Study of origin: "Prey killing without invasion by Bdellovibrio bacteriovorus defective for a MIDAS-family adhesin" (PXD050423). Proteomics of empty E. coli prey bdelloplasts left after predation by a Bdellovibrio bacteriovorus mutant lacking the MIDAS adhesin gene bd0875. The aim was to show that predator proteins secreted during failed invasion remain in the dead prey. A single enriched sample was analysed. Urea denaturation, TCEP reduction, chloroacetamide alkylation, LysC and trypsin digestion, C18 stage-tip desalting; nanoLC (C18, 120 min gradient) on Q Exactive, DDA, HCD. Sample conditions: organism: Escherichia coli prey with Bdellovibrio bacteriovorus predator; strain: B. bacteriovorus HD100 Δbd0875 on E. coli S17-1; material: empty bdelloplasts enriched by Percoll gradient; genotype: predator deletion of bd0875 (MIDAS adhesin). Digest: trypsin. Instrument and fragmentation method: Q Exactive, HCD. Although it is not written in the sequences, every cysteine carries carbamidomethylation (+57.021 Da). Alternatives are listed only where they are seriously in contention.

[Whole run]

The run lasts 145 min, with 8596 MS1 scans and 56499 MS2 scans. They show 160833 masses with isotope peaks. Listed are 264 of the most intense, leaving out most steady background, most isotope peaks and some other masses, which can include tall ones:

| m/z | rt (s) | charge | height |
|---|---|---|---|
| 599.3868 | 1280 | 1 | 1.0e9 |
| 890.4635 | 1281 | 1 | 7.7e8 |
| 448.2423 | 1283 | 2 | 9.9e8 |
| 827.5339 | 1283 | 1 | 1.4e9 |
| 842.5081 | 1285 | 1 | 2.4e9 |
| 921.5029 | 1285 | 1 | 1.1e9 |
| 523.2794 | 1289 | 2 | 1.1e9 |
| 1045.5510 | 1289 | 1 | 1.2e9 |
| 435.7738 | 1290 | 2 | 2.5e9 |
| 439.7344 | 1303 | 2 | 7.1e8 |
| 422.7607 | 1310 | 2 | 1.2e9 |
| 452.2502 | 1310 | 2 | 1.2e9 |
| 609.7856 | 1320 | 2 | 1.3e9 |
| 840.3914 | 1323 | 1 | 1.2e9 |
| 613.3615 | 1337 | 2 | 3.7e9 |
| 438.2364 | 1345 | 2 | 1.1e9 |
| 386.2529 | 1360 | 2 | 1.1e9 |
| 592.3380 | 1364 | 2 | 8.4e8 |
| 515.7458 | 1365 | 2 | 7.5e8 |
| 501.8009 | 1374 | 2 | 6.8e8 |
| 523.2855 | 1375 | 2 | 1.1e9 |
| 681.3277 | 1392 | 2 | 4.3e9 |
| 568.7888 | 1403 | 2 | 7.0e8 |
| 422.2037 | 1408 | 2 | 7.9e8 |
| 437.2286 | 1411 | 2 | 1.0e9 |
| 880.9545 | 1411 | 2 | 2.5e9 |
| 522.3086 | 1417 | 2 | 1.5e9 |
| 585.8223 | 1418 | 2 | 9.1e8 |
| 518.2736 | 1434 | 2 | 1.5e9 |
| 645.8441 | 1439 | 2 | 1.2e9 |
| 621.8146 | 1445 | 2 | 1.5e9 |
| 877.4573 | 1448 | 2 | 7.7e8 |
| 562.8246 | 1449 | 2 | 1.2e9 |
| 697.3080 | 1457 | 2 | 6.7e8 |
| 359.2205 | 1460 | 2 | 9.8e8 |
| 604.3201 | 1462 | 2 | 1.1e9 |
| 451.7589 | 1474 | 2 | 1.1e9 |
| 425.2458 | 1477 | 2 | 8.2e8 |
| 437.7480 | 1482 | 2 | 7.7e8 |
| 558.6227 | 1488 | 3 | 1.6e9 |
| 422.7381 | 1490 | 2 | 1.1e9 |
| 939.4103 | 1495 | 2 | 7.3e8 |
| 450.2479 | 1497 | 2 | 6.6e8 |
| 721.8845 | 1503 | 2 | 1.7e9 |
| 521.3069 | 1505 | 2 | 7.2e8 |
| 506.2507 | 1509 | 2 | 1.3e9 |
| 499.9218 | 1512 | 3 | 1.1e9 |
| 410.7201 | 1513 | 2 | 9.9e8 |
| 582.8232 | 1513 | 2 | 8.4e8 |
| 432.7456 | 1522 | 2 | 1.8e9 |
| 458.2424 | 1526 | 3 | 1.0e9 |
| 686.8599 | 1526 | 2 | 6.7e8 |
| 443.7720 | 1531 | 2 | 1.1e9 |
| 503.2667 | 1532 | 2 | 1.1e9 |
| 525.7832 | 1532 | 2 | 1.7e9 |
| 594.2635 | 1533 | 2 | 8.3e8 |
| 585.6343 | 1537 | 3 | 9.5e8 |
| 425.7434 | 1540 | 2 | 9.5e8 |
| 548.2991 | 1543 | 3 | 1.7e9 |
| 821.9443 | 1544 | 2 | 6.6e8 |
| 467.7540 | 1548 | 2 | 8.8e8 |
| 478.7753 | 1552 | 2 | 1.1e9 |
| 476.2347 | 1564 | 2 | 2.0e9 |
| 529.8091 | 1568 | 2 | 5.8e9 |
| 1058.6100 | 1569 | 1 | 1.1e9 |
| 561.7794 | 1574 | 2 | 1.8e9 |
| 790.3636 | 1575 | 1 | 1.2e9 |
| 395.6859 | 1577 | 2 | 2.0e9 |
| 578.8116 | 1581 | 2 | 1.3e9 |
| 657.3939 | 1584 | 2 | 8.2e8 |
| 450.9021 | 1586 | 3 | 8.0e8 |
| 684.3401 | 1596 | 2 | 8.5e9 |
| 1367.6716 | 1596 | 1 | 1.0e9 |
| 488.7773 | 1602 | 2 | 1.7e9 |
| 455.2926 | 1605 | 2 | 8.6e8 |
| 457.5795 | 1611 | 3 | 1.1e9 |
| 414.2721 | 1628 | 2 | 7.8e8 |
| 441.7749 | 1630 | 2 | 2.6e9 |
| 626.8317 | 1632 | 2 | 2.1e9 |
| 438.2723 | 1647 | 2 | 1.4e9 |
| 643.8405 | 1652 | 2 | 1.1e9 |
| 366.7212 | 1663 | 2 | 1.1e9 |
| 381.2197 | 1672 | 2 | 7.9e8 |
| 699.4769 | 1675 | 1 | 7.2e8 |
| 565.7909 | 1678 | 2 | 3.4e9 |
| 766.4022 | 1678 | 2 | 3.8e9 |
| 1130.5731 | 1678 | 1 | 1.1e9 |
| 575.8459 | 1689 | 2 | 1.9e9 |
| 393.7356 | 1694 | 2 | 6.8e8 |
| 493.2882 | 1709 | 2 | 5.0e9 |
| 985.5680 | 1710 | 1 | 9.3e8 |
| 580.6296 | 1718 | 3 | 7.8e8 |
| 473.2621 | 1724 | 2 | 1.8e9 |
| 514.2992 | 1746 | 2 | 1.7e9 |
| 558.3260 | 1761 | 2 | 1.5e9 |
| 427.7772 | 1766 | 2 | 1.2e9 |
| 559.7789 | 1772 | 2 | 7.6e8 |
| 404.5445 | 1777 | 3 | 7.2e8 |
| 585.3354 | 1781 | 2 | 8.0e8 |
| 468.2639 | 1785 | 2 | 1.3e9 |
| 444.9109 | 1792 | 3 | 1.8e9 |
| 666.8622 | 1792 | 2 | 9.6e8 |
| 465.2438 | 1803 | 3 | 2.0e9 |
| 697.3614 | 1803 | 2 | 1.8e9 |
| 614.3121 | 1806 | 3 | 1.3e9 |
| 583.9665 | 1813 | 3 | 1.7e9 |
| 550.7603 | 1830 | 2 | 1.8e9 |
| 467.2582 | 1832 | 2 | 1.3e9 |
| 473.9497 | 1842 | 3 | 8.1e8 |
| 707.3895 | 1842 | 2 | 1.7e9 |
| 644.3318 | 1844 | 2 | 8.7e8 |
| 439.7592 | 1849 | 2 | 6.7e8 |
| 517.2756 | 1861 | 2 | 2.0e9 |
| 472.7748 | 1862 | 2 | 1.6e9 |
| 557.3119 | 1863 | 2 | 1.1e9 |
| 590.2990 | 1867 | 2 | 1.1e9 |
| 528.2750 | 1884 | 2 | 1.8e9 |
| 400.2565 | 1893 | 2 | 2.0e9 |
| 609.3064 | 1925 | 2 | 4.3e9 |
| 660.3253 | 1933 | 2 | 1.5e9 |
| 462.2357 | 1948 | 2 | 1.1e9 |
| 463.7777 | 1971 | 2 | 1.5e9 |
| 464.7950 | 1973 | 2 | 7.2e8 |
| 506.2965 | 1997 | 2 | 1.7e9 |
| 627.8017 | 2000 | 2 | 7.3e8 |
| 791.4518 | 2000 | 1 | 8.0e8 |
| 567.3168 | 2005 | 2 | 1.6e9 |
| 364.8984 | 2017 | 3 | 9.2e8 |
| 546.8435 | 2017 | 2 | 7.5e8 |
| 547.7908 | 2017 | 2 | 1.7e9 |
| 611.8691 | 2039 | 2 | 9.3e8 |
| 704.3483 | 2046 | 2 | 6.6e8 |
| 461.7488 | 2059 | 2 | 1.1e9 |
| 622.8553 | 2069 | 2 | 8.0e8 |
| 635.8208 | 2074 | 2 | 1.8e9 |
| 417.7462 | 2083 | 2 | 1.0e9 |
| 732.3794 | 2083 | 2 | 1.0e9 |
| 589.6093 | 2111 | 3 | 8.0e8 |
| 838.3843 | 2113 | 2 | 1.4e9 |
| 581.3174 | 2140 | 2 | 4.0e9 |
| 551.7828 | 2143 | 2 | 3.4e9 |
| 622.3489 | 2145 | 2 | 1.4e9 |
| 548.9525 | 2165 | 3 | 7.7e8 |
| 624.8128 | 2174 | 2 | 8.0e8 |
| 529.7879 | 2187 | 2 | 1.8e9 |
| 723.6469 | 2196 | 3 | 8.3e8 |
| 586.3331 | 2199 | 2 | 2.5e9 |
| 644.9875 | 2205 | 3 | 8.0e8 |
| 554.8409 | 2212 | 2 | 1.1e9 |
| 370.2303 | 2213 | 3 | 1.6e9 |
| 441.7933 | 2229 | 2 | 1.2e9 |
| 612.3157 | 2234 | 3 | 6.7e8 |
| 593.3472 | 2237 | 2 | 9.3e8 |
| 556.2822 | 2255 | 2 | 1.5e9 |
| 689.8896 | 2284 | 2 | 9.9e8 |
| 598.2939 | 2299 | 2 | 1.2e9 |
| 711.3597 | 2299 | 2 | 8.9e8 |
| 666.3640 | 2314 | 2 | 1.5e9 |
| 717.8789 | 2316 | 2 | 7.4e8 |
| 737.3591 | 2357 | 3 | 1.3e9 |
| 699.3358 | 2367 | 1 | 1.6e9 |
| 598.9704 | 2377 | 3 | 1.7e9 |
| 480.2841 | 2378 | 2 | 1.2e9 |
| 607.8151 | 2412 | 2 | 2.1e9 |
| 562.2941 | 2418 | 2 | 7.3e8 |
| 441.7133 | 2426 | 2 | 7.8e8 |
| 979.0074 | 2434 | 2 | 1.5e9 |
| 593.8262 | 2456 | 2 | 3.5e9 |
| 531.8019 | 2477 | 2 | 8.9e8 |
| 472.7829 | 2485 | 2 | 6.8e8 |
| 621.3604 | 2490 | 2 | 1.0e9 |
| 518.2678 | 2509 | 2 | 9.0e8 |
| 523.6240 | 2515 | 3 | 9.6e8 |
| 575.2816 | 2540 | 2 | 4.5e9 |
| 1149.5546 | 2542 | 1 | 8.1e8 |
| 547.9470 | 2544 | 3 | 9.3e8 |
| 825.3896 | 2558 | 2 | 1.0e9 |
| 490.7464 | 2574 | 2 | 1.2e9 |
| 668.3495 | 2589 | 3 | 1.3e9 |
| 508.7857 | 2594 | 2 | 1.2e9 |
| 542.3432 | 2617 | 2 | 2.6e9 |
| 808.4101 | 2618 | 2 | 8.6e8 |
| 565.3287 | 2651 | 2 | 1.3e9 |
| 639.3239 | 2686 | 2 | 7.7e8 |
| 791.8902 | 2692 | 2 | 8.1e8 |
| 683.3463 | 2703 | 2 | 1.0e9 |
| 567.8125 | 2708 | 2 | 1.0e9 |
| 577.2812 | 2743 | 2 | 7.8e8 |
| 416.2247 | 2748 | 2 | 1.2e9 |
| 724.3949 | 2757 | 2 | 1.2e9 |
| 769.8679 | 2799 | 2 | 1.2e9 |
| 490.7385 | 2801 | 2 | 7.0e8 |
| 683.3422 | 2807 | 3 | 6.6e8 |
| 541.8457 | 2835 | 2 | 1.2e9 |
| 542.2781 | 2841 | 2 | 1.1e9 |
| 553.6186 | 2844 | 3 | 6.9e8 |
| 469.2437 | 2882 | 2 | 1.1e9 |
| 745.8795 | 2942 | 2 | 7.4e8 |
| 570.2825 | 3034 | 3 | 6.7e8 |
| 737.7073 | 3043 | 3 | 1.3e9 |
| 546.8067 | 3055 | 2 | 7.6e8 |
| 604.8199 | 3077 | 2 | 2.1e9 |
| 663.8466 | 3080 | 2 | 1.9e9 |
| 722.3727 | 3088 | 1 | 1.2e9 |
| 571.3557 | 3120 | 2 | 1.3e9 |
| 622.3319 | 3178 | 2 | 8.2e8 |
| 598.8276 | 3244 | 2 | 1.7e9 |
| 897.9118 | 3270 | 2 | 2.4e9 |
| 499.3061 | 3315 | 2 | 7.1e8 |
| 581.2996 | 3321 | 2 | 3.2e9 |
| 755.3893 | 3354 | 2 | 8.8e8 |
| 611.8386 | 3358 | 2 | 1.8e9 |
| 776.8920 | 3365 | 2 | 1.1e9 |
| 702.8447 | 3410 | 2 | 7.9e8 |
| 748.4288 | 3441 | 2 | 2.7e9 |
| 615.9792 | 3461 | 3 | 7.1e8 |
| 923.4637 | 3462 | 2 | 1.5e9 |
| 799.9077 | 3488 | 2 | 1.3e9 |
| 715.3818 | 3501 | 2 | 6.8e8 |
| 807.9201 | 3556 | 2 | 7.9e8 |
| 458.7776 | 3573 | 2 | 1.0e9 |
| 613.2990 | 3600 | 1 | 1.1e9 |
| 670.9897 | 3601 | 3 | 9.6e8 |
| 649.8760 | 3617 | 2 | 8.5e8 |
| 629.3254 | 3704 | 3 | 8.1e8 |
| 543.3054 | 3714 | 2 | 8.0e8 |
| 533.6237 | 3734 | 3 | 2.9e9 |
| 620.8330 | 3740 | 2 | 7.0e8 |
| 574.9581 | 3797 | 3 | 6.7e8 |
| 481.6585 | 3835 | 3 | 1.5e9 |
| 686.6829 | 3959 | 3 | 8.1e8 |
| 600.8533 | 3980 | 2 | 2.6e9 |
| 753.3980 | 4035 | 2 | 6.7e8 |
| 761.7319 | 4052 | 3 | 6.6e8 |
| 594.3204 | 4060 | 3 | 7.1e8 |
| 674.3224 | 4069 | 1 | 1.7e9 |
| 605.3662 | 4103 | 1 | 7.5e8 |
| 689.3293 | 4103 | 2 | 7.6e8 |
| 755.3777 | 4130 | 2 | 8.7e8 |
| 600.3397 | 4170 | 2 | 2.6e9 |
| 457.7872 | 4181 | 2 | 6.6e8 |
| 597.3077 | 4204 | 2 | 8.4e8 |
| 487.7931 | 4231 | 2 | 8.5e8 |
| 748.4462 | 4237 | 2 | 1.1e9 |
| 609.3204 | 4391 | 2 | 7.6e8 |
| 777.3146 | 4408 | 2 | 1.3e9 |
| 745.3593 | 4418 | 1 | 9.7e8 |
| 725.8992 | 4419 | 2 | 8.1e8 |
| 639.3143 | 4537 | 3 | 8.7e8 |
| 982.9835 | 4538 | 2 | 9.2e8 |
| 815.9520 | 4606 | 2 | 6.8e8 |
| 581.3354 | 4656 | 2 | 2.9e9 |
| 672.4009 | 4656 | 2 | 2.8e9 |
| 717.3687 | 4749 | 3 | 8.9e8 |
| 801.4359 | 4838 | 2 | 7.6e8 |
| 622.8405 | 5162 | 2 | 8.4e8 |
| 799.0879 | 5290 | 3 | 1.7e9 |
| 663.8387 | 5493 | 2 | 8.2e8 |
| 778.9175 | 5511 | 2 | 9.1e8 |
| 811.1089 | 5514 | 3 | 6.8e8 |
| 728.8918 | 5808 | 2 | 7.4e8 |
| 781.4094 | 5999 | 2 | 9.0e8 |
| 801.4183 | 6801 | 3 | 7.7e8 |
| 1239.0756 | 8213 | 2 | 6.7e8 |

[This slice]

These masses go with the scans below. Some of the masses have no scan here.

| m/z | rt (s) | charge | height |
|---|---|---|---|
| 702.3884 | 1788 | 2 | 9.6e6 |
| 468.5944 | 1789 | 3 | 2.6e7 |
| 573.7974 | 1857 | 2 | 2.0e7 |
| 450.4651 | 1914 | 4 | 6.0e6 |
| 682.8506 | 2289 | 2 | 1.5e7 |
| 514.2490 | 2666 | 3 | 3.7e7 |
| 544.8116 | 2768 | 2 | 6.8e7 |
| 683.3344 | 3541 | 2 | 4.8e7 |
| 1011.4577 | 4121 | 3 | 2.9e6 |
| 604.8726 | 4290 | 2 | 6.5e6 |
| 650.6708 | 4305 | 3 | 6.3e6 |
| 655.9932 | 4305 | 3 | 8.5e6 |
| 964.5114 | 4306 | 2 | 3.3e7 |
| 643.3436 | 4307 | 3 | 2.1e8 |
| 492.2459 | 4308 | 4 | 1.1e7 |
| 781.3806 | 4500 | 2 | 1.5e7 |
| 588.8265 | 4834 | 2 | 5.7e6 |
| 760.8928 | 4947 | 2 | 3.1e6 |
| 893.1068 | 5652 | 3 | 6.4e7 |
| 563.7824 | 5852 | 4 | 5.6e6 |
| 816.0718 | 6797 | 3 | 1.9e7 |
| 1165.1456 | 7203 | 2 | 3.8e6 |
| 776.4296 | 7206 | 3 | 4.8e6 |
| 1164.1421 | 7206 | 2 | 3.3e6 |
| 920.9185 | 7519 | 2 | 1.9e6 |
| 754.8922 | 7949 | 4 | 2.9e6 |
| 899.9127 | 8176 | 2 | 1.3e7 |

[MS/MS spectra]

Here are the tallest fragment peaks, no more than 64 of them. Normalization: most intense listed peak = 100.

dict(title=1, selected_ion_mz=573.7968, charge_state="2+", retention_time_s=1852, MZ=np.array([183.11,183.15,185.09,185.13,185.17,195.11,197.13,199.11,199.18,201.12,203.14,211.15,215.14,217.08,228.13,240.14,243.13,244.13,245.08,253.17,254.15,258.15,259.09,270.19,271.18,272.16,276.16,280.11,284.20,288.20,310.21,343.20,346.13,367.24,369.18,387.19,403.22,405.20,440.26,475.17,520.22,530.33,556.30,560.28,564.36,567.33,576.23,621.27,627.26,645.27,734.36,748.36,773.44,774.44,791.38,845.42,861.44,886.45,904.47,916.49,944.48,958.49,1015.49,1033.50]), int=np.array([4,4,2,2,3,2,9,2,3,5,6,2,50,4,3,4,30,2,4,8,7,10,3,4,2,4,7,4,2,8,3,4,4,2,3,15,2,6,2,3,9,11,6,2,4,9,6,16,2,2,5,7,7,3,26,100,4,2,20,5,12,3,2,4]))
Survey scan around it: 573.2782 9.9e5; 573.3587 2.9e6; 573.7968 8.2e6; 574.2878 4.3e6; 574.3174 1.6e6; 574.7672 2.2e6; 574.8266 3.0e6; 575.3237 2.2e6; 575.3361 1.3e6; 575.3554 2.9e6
Sequence: LELGLTDEEK
ID confidence: very strong, 99%
Alternatives: none close
Ions assigned: 276.16 = y2 | 405.20 = y3 | 520.22 = y4 | 621.27 = y5 | 734.36 = y6 | 791.38 = y7 | 904.47 = y8 | 1033.50 = y9 | 243.13 = b2 | 258.15 = y2-H2O | 387.19 = y3-H2O | 886.45 = y8-H2O | 1015.49 = y9-H2O | 215.14 = a2 | 254.15 = internal-GLT-H2O | 272.16 = internal-GLT | 284.20 = internal-LGL | 346.13 = internal-TDE | 475.17 = internal-TDEE

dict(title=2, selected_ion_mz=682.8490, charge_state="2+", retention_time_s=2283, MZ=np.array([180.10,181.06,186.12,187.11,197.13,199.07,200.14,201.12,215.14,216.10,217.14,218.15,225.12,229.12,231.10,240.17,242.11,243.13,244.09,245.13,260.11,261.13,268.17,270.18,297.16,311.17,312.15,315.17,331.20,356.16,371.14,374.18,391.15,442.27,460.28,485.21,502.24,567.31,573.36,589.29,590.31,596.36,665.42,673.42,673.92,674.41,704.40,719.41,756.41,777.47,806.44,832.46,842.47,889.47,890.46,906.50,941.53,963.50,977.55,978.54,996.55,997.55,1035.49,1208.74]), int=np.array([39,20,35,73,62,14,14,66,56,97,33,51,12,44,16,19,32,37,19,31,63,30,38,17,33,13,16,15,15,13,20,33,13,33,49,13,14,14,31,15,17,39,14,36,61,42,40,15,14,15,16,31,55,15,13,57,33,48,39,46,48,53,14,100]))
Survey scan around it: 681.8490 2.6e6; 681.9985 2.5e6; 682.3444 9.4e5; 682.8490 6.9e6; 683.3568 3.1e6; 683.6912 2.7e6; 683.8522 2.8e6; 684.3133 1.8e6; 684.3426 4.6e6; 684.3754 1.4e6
Sequence: SVSQMQMIEIAK
ID confidence: very strong, 99%
Alternatives: none close
Ions assigned: 218.15 = y2 | 460.28 = y4 | 573.36 = y5 | 704.40 = y6 | 832.46 = y7 | 963.50 = y8 | 187.11 = b2 | 200.14 = y2-H2O | 201.12 = y2-NH3 | 442.27 = y4-H2O

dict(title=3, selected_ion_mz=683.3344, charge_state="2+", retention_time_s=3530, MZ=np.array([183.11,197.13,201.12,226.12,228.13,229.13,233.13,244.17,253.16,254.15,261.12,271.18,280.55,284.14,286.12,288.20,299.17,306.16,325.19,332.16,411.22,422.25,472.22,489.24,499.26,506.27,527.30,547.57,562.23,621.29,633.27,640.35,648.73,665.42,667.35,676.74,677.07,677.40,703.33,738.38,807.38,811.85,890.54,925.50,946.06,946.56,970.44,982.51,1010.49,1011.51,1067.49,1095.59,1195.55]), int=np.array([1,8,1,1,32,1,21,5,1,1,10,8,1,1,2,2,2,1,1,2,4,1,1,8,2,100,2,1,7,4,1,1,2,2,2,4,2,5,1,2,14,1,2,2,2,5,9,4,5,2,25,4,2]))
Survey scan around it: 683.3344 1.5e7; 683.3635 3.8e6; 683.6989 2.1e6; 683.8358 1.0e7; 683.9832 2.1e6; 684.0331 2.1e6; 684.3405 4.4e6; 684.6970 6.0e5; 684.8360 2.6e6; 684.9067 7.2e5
Sequence: GLGAPYWDPYAR
ID confidence: very strong, 99%
Alternatives: none close
Ions assigned: 506.27 = y4 | 621.29 = y5 | 807.38 = y6 | 970.44 = y7 | 1067.49 = y8 | 1195.55 = y10 | 228.13 = b3 | 299.17 = b4 | 229.13 = y2-NH3 | 489.24 = y4-NH3 | 271.18 = a4 | 226.12 = internal-GAP | 233.13 = internal-PY-CO | 261.12 = internal-PY | 332.16 = internal-APY | 562.23 = internal-PYWD

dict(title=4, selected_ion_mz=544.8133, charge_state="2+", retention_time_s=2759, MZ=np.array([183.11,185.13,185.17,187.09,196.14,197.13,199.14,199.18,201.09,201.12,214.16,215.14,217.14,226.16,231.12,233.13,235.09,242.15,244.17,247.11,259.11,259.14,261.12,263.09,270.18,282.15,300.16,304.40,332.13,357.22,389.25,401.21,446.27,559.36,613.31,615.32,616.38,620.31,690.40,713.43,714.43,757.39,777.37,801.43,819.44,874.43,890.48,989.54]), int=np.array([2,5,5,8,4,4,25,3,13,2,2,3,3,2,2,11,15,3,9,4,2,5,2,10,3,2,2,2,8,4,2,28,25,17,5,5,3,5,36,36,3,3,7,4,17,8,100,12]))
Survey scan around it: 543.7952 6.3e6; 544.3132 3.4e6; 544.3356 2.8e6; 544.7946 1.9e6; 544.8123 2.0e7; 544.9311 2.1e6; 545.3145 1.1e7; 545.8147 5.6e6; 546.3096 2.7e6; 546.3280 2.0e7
Sequence: VVAEMLGLTR
ID confidence: very strong, 99%
Alternatives: none close
Ions assigned: 389.25 = y3 | 446.27 = y4 | 559.36 = y5 | 690.40 = y6 | 819.44 = y7 | 890.48 = y8 | 199.14 = b2 | 270.18 = b3 | 259.14 = y2-NH3 | 801.43 = y7-H2O | 401.21 = y7-H2O++ | 197.13 = internal-LT-H2O | 201.09 = internal-AE | 215.14 = internal-LT | 282.15 = internal-VAE-H2O | 300.16 = internal-VAE | 332.13 = internal-AEM

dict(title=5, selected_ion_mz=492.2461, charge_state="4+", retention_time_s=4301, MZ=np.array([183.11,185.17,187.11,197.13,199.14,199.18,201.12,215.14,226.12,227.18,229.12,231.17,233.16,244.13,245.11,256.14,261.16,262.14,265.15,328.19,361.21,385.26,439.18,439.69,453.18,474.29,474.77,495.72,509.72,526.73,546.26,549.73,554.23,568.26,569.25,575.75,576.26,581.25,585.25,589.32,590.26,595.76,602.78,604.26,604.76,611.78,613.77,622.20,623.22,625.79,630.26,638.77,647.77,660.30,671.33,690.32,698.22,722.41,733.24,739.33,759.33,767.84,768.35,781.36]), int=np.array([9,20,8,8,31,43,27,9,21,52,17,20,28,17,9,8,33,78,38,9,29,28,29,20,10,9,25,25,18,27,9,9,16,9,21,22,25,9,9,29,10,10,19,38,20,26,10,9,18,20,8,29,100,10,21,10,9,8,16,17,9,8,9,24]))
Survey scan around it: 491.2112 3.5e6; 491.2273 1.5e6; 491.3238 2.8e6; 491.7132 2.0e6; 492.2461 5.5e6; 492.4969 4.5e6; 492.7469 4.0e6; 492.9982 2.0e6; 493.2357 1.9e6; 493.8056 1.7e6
Sequence: VVSGGTDNHLFLVDLVDK, carrying a calcium ion in place of two protons (+37.947 Da) at an undetermined site
ID confidence: weak, 40%
Alternatives: none close
Ions assigned: 262.14 = y2 | 361.21 = y3 | 474.29 = y4 | 589.32 = y5 | 474.77 = y8++ | 199.14 = b2 | 453.18 = b9++ | 509.72 = b10++ | 244.13 = y2-H2O | 245.11 = y2-NH3

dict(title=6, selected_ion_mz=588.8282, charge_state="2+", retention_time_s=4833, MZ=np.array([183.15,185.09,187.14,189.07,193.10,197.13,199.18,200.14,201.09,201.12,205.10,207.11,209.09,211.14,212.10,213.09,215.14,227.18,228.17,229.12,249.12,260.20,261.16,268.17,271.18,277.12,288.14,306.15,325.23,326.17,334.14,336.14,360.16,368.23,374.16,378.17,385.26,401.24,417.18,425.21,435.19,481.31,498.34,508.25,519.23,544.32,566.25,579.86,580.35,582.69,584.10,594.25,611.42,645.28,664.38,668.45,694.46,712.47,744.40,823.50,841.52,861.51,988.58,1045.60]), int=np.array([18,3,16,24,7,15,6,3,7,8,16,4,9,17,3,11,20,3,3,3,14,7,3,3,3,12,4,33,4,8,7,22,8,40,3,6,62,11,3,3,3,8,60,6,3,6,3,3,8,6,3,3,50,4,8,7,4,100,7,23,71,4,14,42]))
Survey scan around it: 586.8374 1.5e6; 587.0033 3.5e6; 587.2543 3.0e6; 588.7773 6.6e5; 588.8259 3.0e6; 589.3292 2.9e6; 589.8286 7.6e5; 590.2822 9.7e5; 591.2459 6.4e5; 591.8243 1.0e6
Sequence: MGFETILPLR
ID confidence: very strong, 99%
Alternatives: none close
Ions assigned: 385.26 = y3 | 498.34 = y4 | 611.42 = y5 | 712.47 = y6 | 841.52 = y7 | 988.58 = y8 | 1045.60 = y9 | 189.07 = b2 | 336.14 = b3 | 271.18 = y2-NH3 | 368.23 = y3-NH3 | 481.31 = y4-NH3 | 694.46 = y6-H2O | 823.50 = y7-H2O | 183.15 = internal-LP-CO | 187.14 = internal-TI-CO | 197.13 = internal-TI-H2O | 199.18 = internal-IL-CO | 205.10 = internal-GF | 211.14 = internal-LP | 215.14 = internal-TI | 227.18 = internal-IL | 249.12 = internal-FE-CO | 277.12 = internal-FE | 334.14 = internal-GFE | 360.16 = internal-FET-H2O | 378.17 = internal-FET | 435.19 = internal-GFET

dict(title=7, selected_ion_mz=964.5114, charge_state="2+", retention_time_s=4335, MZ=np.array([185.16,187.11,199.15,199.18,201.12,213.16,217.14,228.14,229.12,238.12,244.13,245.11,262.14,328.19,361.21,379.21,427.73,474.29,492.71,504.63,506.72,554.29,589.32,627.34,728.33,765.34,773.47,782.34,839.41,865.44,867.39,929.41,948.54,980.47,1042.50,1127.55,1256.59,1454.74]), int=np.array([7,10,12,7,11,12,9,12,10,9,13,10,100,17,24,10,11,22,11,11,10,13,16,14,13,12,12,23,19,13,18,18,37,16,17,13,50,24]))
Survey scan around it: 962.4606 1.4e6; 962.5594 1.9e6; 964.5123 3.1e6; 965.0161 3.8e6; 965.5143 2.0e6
Sequence: VVSGGTDNHLFLVDLVDK
ID confidence: strong, 90%
Alternatives: none close
Ions assigned: 262.14 = y2 | 361.21 = y3 | 474.29 = y4 | 589.32 = y5 | 948.54 = y8 | 865.44 = y16++ | 199.15 = b2 | 867.39 = b9 | 980.47 = b10 | 1127.55 = b11 | 1454.74 = b14 | 244.13 = y2-H2O | 245.11 = y2-NH3 | 185.16 = internal-LV-CO | 187.11 = internal-VS | 201.12 = internal-DL-CO | 213.16 = internal-LV | 229.12 = internal-DL | 328.19 = internal-LVD

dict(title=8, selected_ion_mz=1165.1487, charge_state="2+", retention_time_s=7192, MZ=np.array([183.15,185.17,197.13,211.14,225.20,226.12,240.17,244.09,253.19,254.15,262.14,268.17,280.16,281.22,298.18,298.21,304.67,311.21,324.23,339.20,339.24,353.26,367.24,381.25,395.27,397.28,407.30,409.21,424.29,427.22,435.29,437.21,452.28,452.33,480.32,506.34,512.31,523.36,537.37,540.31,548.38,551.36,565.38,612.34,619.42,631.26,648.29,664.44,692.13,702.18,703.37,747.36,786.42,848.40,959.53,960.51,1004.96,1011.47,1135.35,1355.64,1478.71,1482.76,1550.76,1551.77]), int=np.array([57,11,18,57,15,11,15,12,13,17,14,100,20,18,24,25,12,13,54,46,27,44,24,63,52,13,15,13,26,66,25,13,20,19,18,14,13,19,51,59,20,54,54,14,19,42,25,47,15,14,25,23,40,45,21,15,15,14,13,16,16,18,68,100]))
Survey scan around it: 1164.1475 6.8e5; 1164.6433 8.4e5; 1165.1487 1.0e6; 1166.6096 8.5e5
Sequence: LVGPLIAIPVTELYTVQEEDK isolated at M+2
ID confidence: strong, 90%
Alternatives: none close
Ions assigned: 262.14 = y2 | 648.29 = y5 | 747.36 = y6 | 848.40 = y7 | 1011.47 = y8 | 1550.76 = y13 | 367.24 = b4 | 480.32 = b5 | 664.44 = b7 | 631.26 = y5-NH3 | 185.17 = a2 | 339.24 = a4 | 1551.77 = y13 13C

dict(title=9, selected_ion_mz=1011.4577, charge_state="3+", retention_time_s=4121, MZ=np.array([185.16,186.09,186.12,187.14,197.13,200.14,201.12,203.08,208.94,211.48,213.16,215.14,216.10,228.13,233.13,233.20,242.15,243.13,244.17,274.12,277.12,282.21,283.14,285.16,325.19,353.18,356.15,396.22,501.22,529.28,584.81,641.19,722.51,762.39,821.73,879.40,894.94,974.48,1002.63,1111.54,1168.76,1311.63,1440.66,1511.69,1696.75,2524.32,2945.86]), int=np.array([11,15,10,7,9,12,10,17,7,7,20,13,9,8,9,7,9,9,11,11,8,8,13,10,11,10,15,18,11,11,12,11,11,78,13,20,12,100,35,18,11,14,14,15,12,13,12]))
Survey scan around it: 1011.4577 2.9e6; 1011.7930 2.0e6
Sequence: AMANVGEMTLMSHFAEAEHPDGISGAMAR isolated at M+1
ID confidence: strong, 85%
Alternatives: none close
Ions assigned: 762.39 = y8 | 974.48 = y10 | 1111.54 = y11 | 1311.63 = y13 | 1440.66 = y14 | 1511.69 = y15 | 203.08 = b2 | 274.12 = b3 | 216.10 = internal-SGA | 285.16 = internal-ANV

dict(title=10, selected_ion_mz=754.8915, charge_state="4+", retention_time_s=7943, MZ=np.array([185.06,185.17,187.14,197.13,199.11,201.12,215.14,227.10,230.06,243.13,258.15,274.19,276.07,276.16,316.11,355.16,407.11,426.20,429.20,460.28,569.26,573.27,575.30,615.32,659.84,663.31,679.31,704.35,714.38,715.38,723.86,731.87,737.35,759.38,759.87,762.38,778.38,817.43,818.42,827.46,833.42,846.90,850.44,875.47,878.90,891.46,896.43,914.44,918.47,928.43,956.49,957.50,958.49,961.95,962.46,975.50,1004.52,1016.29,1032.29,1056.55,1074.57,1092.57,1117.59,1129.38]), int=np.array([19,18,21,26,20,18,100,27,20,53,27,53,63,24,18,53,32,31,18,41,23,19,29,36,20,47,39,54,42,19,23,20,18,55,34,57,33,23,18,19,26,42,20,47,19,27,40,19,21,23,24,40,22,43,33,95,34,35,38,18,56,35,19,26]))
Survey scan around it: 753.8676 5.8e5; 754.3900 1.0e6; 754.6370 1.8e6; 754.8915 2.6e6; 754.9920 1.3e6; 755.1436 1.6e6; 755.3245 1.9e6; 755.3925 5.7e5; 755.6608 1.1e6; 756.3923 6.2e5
Sequence: none found

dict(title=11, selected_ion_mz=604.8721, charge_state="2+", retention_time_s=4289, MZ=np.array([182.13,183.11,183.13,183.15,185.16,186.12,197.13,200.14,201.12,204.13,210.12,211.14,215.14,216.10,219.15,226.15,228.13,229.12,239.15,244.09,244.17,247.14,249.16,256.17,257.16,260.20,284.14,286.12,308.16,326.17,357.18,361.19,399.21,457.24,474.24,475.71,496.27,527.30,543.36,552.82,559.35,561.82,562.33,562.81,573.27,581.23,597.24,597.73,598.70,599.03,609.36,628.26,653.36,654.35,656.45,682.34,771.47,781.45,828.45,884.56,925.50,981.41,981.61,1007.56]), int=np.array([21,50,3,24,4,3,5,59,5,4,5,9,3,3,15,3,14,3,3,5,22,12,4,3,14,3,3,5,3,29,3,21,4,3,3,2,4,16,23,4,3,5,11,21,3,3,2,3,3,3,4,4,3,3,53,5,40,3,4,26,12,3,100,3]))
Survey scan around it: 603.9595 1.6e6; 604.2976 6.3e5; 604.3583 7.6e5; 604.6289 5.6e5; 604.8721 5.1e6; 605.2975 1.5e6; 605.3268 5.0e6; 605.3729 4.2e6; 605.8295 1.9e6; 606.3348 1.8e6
Sequence: QVPLDLGLVVR
ID confidence: very strong, 99%
Alternatives: none close
Ions assigned: 543.36 = y5 | 656.45 = y6 | 771.47 = y7 | 884.56 = y8 | 981.61 = y9 | 228.13 = b2 | 257.16 = y2-NH3 | 210.12 = b2-H2O | 308.16 = b3-NH3 | 200.14 = a2 | 183.15 = internal-PL-CO | 197.13 = internal-VP | 201.12 = internal-LD-CO | 211.14 = internal-PL | 229.12 = internal-LD | 326.17 = internal-PLD | 496.27 = internal-PLDLG | 609.36 = internal-PLDLGL

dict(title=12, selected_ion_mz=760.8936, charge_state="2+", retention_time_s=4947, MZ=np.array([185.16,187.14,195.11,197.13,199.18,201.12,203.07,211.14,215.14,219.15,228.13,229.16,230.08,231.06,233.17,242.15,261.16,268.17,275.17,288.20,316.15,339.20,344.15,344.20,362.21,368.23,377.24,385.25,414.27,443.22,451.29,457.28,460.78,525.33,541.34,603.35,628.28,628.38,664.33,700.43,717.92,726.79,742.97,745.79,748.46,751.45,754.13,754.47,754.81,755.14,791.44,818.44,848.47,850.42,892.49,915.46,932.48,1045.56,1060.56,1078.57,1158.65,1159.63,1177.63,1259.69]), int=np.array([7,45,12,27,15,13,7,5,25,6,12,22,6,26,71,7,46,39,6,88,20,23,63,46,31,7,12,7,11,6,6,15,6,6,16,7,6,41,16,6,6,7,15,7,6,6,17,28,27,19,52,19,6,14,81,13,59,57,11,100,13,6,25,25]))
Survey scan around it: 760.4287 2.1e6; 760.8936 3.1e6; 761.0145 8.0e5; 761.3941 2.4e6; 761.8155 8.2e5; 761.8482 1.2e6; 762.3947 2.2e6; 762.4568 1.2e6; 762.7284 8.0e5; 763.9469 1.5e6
Sequence: DDIVWTYSGVRPL
ID confidence: very strong, 99%
Alternatives: none close
Ions assigned: 229.16 = y2 | 385.25 = y3 | 541.34 = y5 | 628.38 = y6 | 791.44 = y7 | 892.49 = y8 | 1078.57 = y9 | 1177.63 = y10 | 231.06 = b2 | 344.15 = b3 | 443.22 = b4 | 211.14 = y2-H2O | 368.23 = y3-NH3 | 1060.56 = y9-H2O | 1159.63 = y10-H2O | 203.07 = a2 | 316.15 = a3

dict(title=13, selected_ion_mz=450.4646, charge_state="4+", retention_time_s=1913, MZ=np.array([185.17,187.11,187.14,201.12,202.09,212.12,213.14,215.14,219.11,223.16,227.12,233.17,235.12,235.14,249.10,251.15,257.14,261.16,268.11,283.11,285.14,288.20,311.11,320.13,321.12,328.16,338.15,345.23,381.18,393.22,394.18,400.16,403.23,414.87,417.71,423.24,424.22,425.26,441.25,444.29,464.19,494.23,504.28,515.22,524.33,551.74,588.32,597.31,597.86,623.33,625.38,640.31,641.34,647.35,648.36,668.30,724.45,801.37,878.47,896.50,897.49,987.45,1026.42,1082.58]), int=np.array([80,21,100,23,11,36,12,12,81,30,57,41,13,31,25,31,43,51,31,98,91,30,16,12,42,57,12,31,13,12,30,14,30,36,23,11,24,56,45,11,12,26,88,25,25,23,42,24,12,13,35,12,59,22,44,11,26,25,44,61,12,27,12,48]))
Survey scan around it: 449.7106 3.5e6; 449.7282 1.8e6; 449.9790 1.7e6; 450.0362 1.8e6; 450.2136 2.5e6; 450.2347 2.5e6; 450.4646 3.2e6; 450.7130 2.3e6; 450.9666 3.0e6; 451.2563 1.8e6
Sequence: LVAEHFDWCHTIDR
ID confidence: strong, 90%
Alternatives: none close
Ions assigned: 403.23 = y3 | 504.28 = y4 | 641.34 = y5 | 801.37 = y6 | 987.45 = y7 | 494.23 = y7++ | 551.74 = y8++ | 623.33 = y5-H2O | 185.17 = a2

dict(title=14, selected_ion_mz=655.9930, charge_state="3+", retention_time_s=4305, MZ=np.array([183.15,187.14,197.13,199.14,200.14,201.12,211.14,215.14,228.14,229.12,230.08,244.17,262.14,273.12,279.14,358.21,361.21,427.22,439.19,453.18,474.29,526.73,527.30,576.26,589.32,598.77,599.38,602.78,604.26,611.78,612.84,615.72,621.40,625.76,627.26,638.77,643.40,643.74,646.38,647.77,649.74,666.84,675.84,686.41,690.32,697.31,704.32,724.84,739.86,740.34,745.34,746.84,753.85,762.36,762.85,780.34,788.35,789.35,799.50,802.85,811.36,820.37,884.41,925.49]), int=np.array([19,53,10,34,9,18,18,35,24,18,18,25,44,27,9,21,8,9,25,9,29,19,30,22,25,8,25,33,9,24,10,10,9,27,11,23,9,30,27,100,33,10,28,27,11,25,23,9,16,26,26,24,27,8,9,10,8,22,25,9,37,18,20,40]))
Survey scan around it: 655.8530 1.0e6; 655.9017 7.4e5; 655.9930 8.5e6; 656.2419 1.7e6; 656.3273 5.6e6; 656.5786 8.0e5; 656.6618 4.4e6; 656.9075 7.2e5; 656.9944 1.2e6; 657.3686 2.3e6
Sequence: VVSGGTDNHLFLVDLVDK plus a calcium ion in place of two protons (+37.947 Da), site not determined
ID confidence: weak, 40%
Alternatives: none close
Ions assigned: 262.14 = y2 | 361.21 = y3 | 474.29 = y4 | 589.32 = y5 | 884.41 = y16++ | 199.14 = b2 | 453.18 = b9++ | 746.84 = b14++ | 724.84 = y12-NH3++

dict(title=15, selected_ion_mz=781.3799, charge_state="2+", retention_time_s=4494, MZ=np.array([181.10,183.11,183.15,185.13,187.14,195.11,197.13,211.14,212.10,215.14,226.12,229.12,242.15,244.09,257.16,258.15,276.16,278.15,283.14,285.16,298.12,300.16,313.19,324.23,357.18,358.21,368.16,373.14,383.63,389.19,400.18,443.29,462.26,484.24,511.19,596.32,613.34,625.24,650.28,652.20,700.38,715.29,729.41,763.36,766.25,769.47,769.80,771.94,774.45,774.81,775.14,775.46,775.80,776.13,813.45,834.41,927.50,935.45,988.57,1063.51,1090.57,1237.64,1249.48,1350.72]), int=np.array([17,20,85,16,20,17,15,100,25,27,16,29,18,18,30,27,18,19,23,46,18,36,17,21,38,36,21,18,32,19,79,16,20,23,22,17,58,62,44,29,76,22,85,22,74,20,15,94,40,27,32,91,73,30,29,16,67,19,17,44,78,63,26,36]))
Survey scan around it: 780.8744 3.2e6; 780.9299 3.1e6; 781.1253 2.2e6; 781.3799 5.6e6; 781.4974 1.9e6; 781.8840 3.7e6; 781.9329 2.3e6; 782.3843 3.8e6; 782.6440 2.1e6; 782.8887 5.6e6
Sequence: (+43.01)-GALDVGATAINEEMK
ID confidence: very weak, 35%
Alternatives: none close
Ions assigned: 278.15 = y2 | 650.28 = y5 | 763.36 = y6 | 834.41 = y7 | 935.45 = y8 | 1063.51 = y10 | 285.16 = b3 | 400.18 = b4 | 389.19 = y3-H2O | 257.16 = a3

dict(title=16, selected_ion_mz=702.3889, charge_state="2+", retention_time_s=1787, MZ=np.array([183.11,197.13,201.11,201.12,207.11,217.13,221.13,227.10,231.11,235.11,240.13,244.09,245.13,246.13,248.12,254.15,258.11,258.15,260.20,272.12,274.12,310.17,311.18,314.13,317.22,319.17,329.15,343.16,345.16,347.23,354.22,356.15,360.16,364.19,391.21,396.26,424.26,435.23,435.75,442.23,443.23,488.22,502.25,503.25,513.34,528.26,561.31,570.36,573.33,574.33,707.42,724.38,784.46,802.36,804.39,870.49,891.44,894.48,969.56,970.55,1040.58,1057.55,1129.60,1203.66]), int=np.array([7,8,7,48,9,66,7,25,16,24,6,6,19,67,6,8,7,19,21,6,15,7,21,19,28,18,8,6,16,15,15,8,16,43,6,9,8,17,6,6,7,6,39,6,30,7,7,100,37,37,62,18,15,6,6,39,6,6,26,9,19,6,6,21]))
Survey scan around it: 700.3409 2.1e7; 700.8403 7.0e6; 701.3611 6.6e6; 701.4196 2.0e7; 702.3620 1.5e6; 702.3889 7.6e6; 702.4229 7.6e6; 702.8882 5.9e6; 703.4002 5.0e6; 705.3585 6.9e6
Sequence: SLYAVYHGPVGLK
ID confidence: very strong, 99%
Alternatives: none close
Ions assigned: 260.20 = y2 | 317.22 = y3 | 513.34 = y5 | 570.36 = y6 | 707.42 = y7 | 354.22 = y7++ | 870.49 = y8 | 435.75 = y8++ | 969.56 = y9 | 1040.58 = y10 | 1203.66 = y11 | 201.12 = b2 | 364.19 = b3 | 435.23 = b4 | 891.44 = b8 | 183.11 = b2-H2O | 197.13 = internal-PV | 207.11 = internal-YA-CO | 235.11 = internal-YA | 254.15 = internal-GPV | 391.21 = internal-HGPV

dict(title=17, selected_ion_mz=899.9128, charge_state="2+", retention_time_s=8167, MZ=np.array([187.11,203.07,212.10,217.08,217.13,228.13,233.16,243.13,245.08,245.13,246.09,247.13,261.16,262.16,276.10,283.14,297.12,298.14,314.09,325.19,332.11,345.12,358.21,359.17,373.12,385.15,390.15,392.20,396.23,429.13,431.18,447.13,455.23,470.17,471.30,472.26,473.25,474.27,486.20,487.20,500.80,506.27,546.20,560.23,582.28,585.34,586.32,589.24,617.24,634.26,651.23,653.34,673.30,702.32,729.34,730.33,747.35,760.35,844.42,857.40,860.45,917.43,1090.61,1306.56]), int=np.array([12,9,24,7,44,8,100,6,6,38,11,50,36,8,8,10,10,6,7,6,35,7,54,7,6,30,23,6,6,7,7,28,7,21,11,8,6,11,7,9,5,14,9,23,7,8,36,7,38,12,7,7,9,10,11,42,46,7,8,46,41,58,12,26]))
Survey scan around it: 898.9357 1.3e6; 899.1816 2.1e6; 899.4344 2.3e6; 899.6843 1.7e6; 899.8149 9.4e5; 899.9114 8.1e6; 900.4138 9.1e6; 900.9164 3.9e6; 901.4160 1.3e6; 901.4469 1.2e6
Sequence: SGMNPFLLDSEDVFID
ID confidence: very strong, 99%
Alternatives: none close
Ions assigned: 247.13 = y2 | 276.10 = b3 | 390.15 = b4 | 487.20 = b5 | 634.26 = b6 | 747.35 = b7 | 1306.56 = b12 | 373.12 = b4-NH3 | 470.17 = b5-NH3 | 617.24 = b6-NH3 | 729.34 = b7-H2O | 730.33 = b7-NH3 | 332.11 = internal-DSE | 358.21 = internal-PFL | 359.17 = internal-NPF | 431.18 = internal-SEDV | 447.13 = internal-DSED | 471.30 = internal-PFLL | 472.26 = internal-NPFL | 586.32 = internal-PFLLD

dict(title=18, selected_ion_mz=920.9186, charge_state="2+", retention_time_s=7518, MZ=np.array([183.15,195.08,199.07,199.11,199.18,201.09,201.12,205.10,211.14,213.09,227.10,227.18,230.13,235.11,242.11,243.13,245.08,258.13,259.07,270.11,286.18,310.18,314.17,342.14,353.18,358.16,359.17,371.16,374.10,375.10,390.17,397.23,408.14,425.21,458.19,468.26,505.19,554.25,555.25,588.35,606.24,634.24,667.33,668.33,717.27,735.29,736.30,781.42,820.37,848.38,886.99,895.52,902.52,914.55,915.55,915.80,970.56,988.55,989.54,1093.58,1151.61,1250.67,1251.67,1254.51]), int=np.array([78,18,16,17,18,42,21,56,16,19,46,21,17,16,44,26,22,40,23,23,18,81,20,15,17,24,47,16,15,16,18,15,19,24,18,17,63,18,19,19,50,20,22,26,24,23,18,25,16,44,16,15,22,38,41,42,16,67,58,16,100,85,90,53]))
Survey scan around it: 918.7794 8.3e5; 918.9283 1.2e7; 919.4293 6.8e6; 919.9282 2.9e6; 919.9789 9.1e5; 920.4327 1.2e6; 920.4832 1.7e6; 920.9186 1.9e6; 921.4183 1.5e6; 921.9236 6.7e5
Sequence: TPEYDELFSGDPIWAT
ID confidence: moderate, 80%
Alternatives: none close
Ions assigned: 199.11 = b2 | 606.24 = b5 | 735.29 = b6 | 1254.51 = b11 | 359.17 = y3-H2O | 717.27 = b6-H2O

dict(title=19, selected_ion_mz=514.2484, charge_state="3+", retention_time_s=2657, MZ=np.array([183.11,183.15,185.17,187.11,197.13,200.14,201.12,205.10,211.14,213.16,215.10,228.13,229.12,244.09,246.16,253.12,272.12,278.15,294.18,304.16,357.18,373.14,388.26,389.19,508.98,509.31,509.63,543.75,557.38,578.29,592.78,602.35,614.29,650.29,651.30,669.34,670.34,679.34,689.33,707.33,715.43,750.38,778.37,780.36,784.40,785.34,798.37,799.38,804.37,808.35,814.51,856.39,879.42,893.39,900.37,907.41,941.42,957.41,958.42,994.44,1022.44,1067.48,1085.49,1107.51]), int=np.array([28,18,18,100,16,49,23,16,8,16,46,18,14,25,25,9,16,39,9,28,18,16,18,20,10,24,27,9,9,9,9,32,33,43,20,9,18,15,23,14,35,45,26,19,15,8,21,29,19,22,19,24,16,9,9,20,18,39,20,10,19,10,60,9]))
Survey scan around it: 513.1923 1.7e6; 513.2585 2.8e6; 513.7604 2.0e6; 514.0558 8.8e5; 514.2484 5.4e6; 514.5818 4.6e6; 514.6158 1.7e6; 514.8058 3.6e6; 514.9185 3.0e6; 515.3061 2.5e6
Sequence: GALDVGATAINEEMK with a sodium ion in place of a proton (+21.982 Da) (unlocalised)
ID confidence: weak, 40%
Alternatives: none close
Ions assigned: 278.15 = y2 | 785.34 = y6 | 856.39 = y7 | 1085.49 = y10 | 592.78 = y11++ | 357.18 = b4 | 389.19 = y3-H2O | 1067.48 = y10-H2O

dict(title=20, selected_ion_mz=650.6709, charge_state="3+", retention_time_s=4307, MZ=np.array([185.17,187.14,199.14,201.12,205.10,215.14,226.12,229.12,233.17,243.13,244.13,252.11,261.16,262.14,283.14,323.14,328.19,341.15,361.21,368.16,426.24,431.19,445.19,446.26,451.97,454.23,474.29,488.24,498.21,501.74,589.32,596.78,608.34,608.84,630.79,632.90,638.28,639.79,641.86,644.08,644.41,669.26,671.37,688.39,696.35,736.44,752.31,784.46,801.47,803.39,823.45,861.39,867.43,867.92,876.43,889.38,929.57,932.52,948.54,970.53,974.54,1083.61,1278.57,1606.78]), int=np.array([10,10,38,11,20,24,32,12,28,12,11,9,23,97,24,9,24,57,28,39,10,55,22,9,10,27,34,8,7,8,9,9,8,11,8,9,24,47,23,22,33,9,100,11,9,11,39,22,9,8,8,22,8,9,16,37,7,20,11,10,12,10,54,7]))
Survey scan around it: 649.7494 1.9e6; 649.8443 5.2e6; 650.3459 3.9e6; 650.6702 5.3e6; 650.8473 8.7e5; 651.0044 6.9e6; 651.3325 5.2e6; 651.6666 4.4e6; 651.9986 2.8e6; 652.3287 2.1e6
Relative to scan 7, this peptide measures about 21.98 Da heavier. Shared peaks include scan 7's b2, y2, y3, y4, y5 and y8. Moved by the same mass, divided by the ion's charge: scan 7's b9 to 889.38, y16++ to 876.43.
Sequence: VVSGGTDNHLFLVDLVDK with a sodium ion in place of a proton (+21.982 Da) (unlocalised)
ID confidence: strong, 90%
Alternatives: none close
Ions assigned: 262.14 = y2 | 361.21 = y3 | 474.29 = y4 | 589.32 = y5 | 688.39 = y6 | 801.47 = y7 | 948.54 = y8 | 876.43 = y16++ | 199.14 = b2 | 638.28 = b7 | 752.31 = b8 | 889.38 = b9 | 445.19 = b9++ | 501.74 = b10++ | 244.13 = y2-H2O | 671.37 = y6-NH3 | 784.46 = y7-NH3 | 867.43 = y16-H2O++ | 867.92 = y16-NH3++ | 861.39 = a9 | 328.19 = internal-LVD

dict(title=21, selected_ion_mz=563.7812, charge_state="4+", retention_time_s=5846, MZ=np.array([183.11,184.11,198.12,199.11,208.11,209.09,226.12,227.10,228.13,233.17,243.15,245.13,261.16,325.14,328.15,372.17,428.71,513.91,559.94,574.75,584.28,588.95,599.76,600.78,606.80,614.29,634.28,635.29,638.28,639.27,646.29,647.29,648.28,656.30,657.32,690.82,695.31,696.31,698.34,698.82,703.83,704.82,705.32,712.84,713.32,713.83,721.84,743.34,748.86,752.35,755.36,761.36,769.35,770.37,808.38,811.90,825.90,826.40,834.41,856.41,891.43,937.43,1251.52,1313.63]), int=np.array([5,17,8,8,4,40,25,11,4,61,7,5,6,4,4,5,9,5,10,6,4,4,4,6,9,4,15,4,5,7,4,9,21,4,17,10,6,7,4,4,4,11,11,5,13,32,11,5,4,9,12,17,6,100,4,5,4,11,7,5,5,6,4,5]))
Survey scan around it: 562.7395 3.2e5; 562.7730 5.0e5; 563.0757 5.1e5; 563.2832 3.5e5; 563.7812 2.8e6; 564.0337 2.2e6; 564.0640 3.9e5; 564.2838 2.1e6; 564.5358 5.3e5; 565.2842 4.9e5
Sequence: unknown

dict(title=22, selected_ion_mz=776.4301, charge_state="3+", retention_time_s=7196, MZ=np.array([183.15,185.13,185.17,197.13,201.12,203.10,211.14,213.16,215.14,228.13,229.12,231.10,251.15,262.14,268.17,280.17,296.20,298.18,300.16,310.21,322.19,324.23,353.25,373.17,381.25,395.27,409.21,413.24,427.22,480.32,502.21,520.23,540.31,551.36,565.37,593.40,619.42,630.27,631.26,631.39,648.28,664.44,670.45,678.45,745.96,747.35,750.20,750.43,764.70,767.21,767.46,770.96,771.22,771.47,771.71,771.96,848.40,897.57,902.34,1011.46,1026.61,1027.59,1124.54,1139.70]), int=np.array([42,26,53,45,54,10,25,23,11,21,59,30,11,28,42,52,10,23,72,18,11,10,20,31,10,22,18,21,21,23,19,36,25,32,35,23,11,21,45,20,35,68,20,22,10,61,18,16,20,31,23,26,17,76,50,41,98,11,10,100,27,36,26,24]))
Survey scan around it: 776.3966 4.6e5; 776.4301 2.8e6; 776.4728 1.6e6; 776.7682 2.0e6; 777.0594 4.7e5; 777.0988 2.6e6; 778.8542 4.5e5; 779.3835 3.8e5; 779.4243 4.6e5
Sequence: LVGPLIAIPVTELYTVQEEDK
ID confidence: very strong, 99%
Alternatives: none close
Ions assigned: 262.14 = y2 | 520.23 = y4 | 648.28 = y5 | 747.35 = y6 | 848.40 = y7 | 1011.46 = y8 | 1124.54 = y9 | 213.16 = b2 | 480.32 = b5 | 593.40 = b6 | 664.44 = b7 | 373.17 = y3-H2O | 502.21 = y4-H2O | 630.27 = y5-H2O | 631.26 = y5-NH3 | 185.17 = a2 | 268.17 = internal-GPL | 280.17 = internal-PVT-H2O | 298.18 = internal-PVT | 310.21 = internal-IPV | 324.23 = internal-PLI | 381.25 = internal-GPLI | 395.27 = internal-PLIA | 427.22 = internal-PVTE

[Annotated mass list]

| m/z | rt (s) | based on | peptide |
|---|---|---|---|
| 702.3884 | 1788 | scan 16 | SLYAVYHGPVGLK |
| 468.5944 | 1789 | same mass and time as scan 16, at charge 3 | SLYAVYHGPVGLK |
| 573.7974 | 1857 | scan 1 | LELGLTDEEK |
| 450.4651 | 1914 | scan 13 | LVAEHFDWCHTIDR |
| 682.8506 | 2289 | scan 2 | SVSQMQMIEIAK |
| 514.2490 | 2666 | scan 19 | GALDVGATAINEEMK, carrying a sodium ion in place of a proton (+21.982 Da) at an undetermined site (only a guess) |
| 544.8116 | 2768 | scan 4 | VVAEMLGLTR |
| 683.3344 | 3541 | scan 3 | GLGAPYWDPYAR |
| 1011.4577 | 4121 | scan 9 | AMANVGEMTLMSHFAEAEHPDGISGAMAR isolated at M+1 |
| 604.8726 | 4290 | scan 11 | QVPLDLGLVVR |
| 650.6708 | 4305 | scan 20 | VVSGGTDNHLFLVDLVDK and a sodium ion in place of a proton (+21.982 Da), position not fixed by the fragments |
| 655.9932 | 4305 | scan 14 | VVSGGTDNHLFLVDLVDK with a calcium ion in place of two protons (+37.947 Da); the site is not settled (only a guess) |
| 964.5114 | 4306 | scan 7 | VVSGGTDNHLFLVDLVDK |
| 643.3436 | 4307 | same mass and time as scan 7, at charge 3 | VVSGGTDNHLFLVDLVDK |
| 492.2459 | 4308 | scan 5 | VVSGGTDNHLFLVDLVDK with a calcium ion in place of two protons (+37.947 Da); the site is not settled (only a guess) |
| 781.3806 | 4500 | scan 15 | (+43.01)-GALDVGATAINEEMK (only a guess) |
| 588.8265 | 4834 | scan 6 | MGFETILPLR |
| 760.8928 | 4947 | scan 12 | DDIVWTYSGVRPL |
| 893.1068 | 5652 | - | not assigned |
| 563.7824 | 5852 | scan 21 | not assigned |
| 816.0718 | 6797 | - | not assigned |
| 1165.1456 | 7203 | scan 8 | LVGPLIAIPVTELYTVQEEDK isolated at M+2 |
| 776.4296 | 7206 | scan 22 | LVGPLIAIPVTELYTVQEEDK |
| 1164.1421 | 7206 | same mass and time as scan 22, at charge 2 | LVGPLIAIPVTELYTVQEEDK |
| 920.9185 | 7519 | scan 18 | TPEYDELFSGDPIWAT (uncertain) |
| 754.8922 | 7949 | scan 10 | not assigned |
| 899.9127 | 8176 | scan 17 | SGMNPFLLDSEDVFID |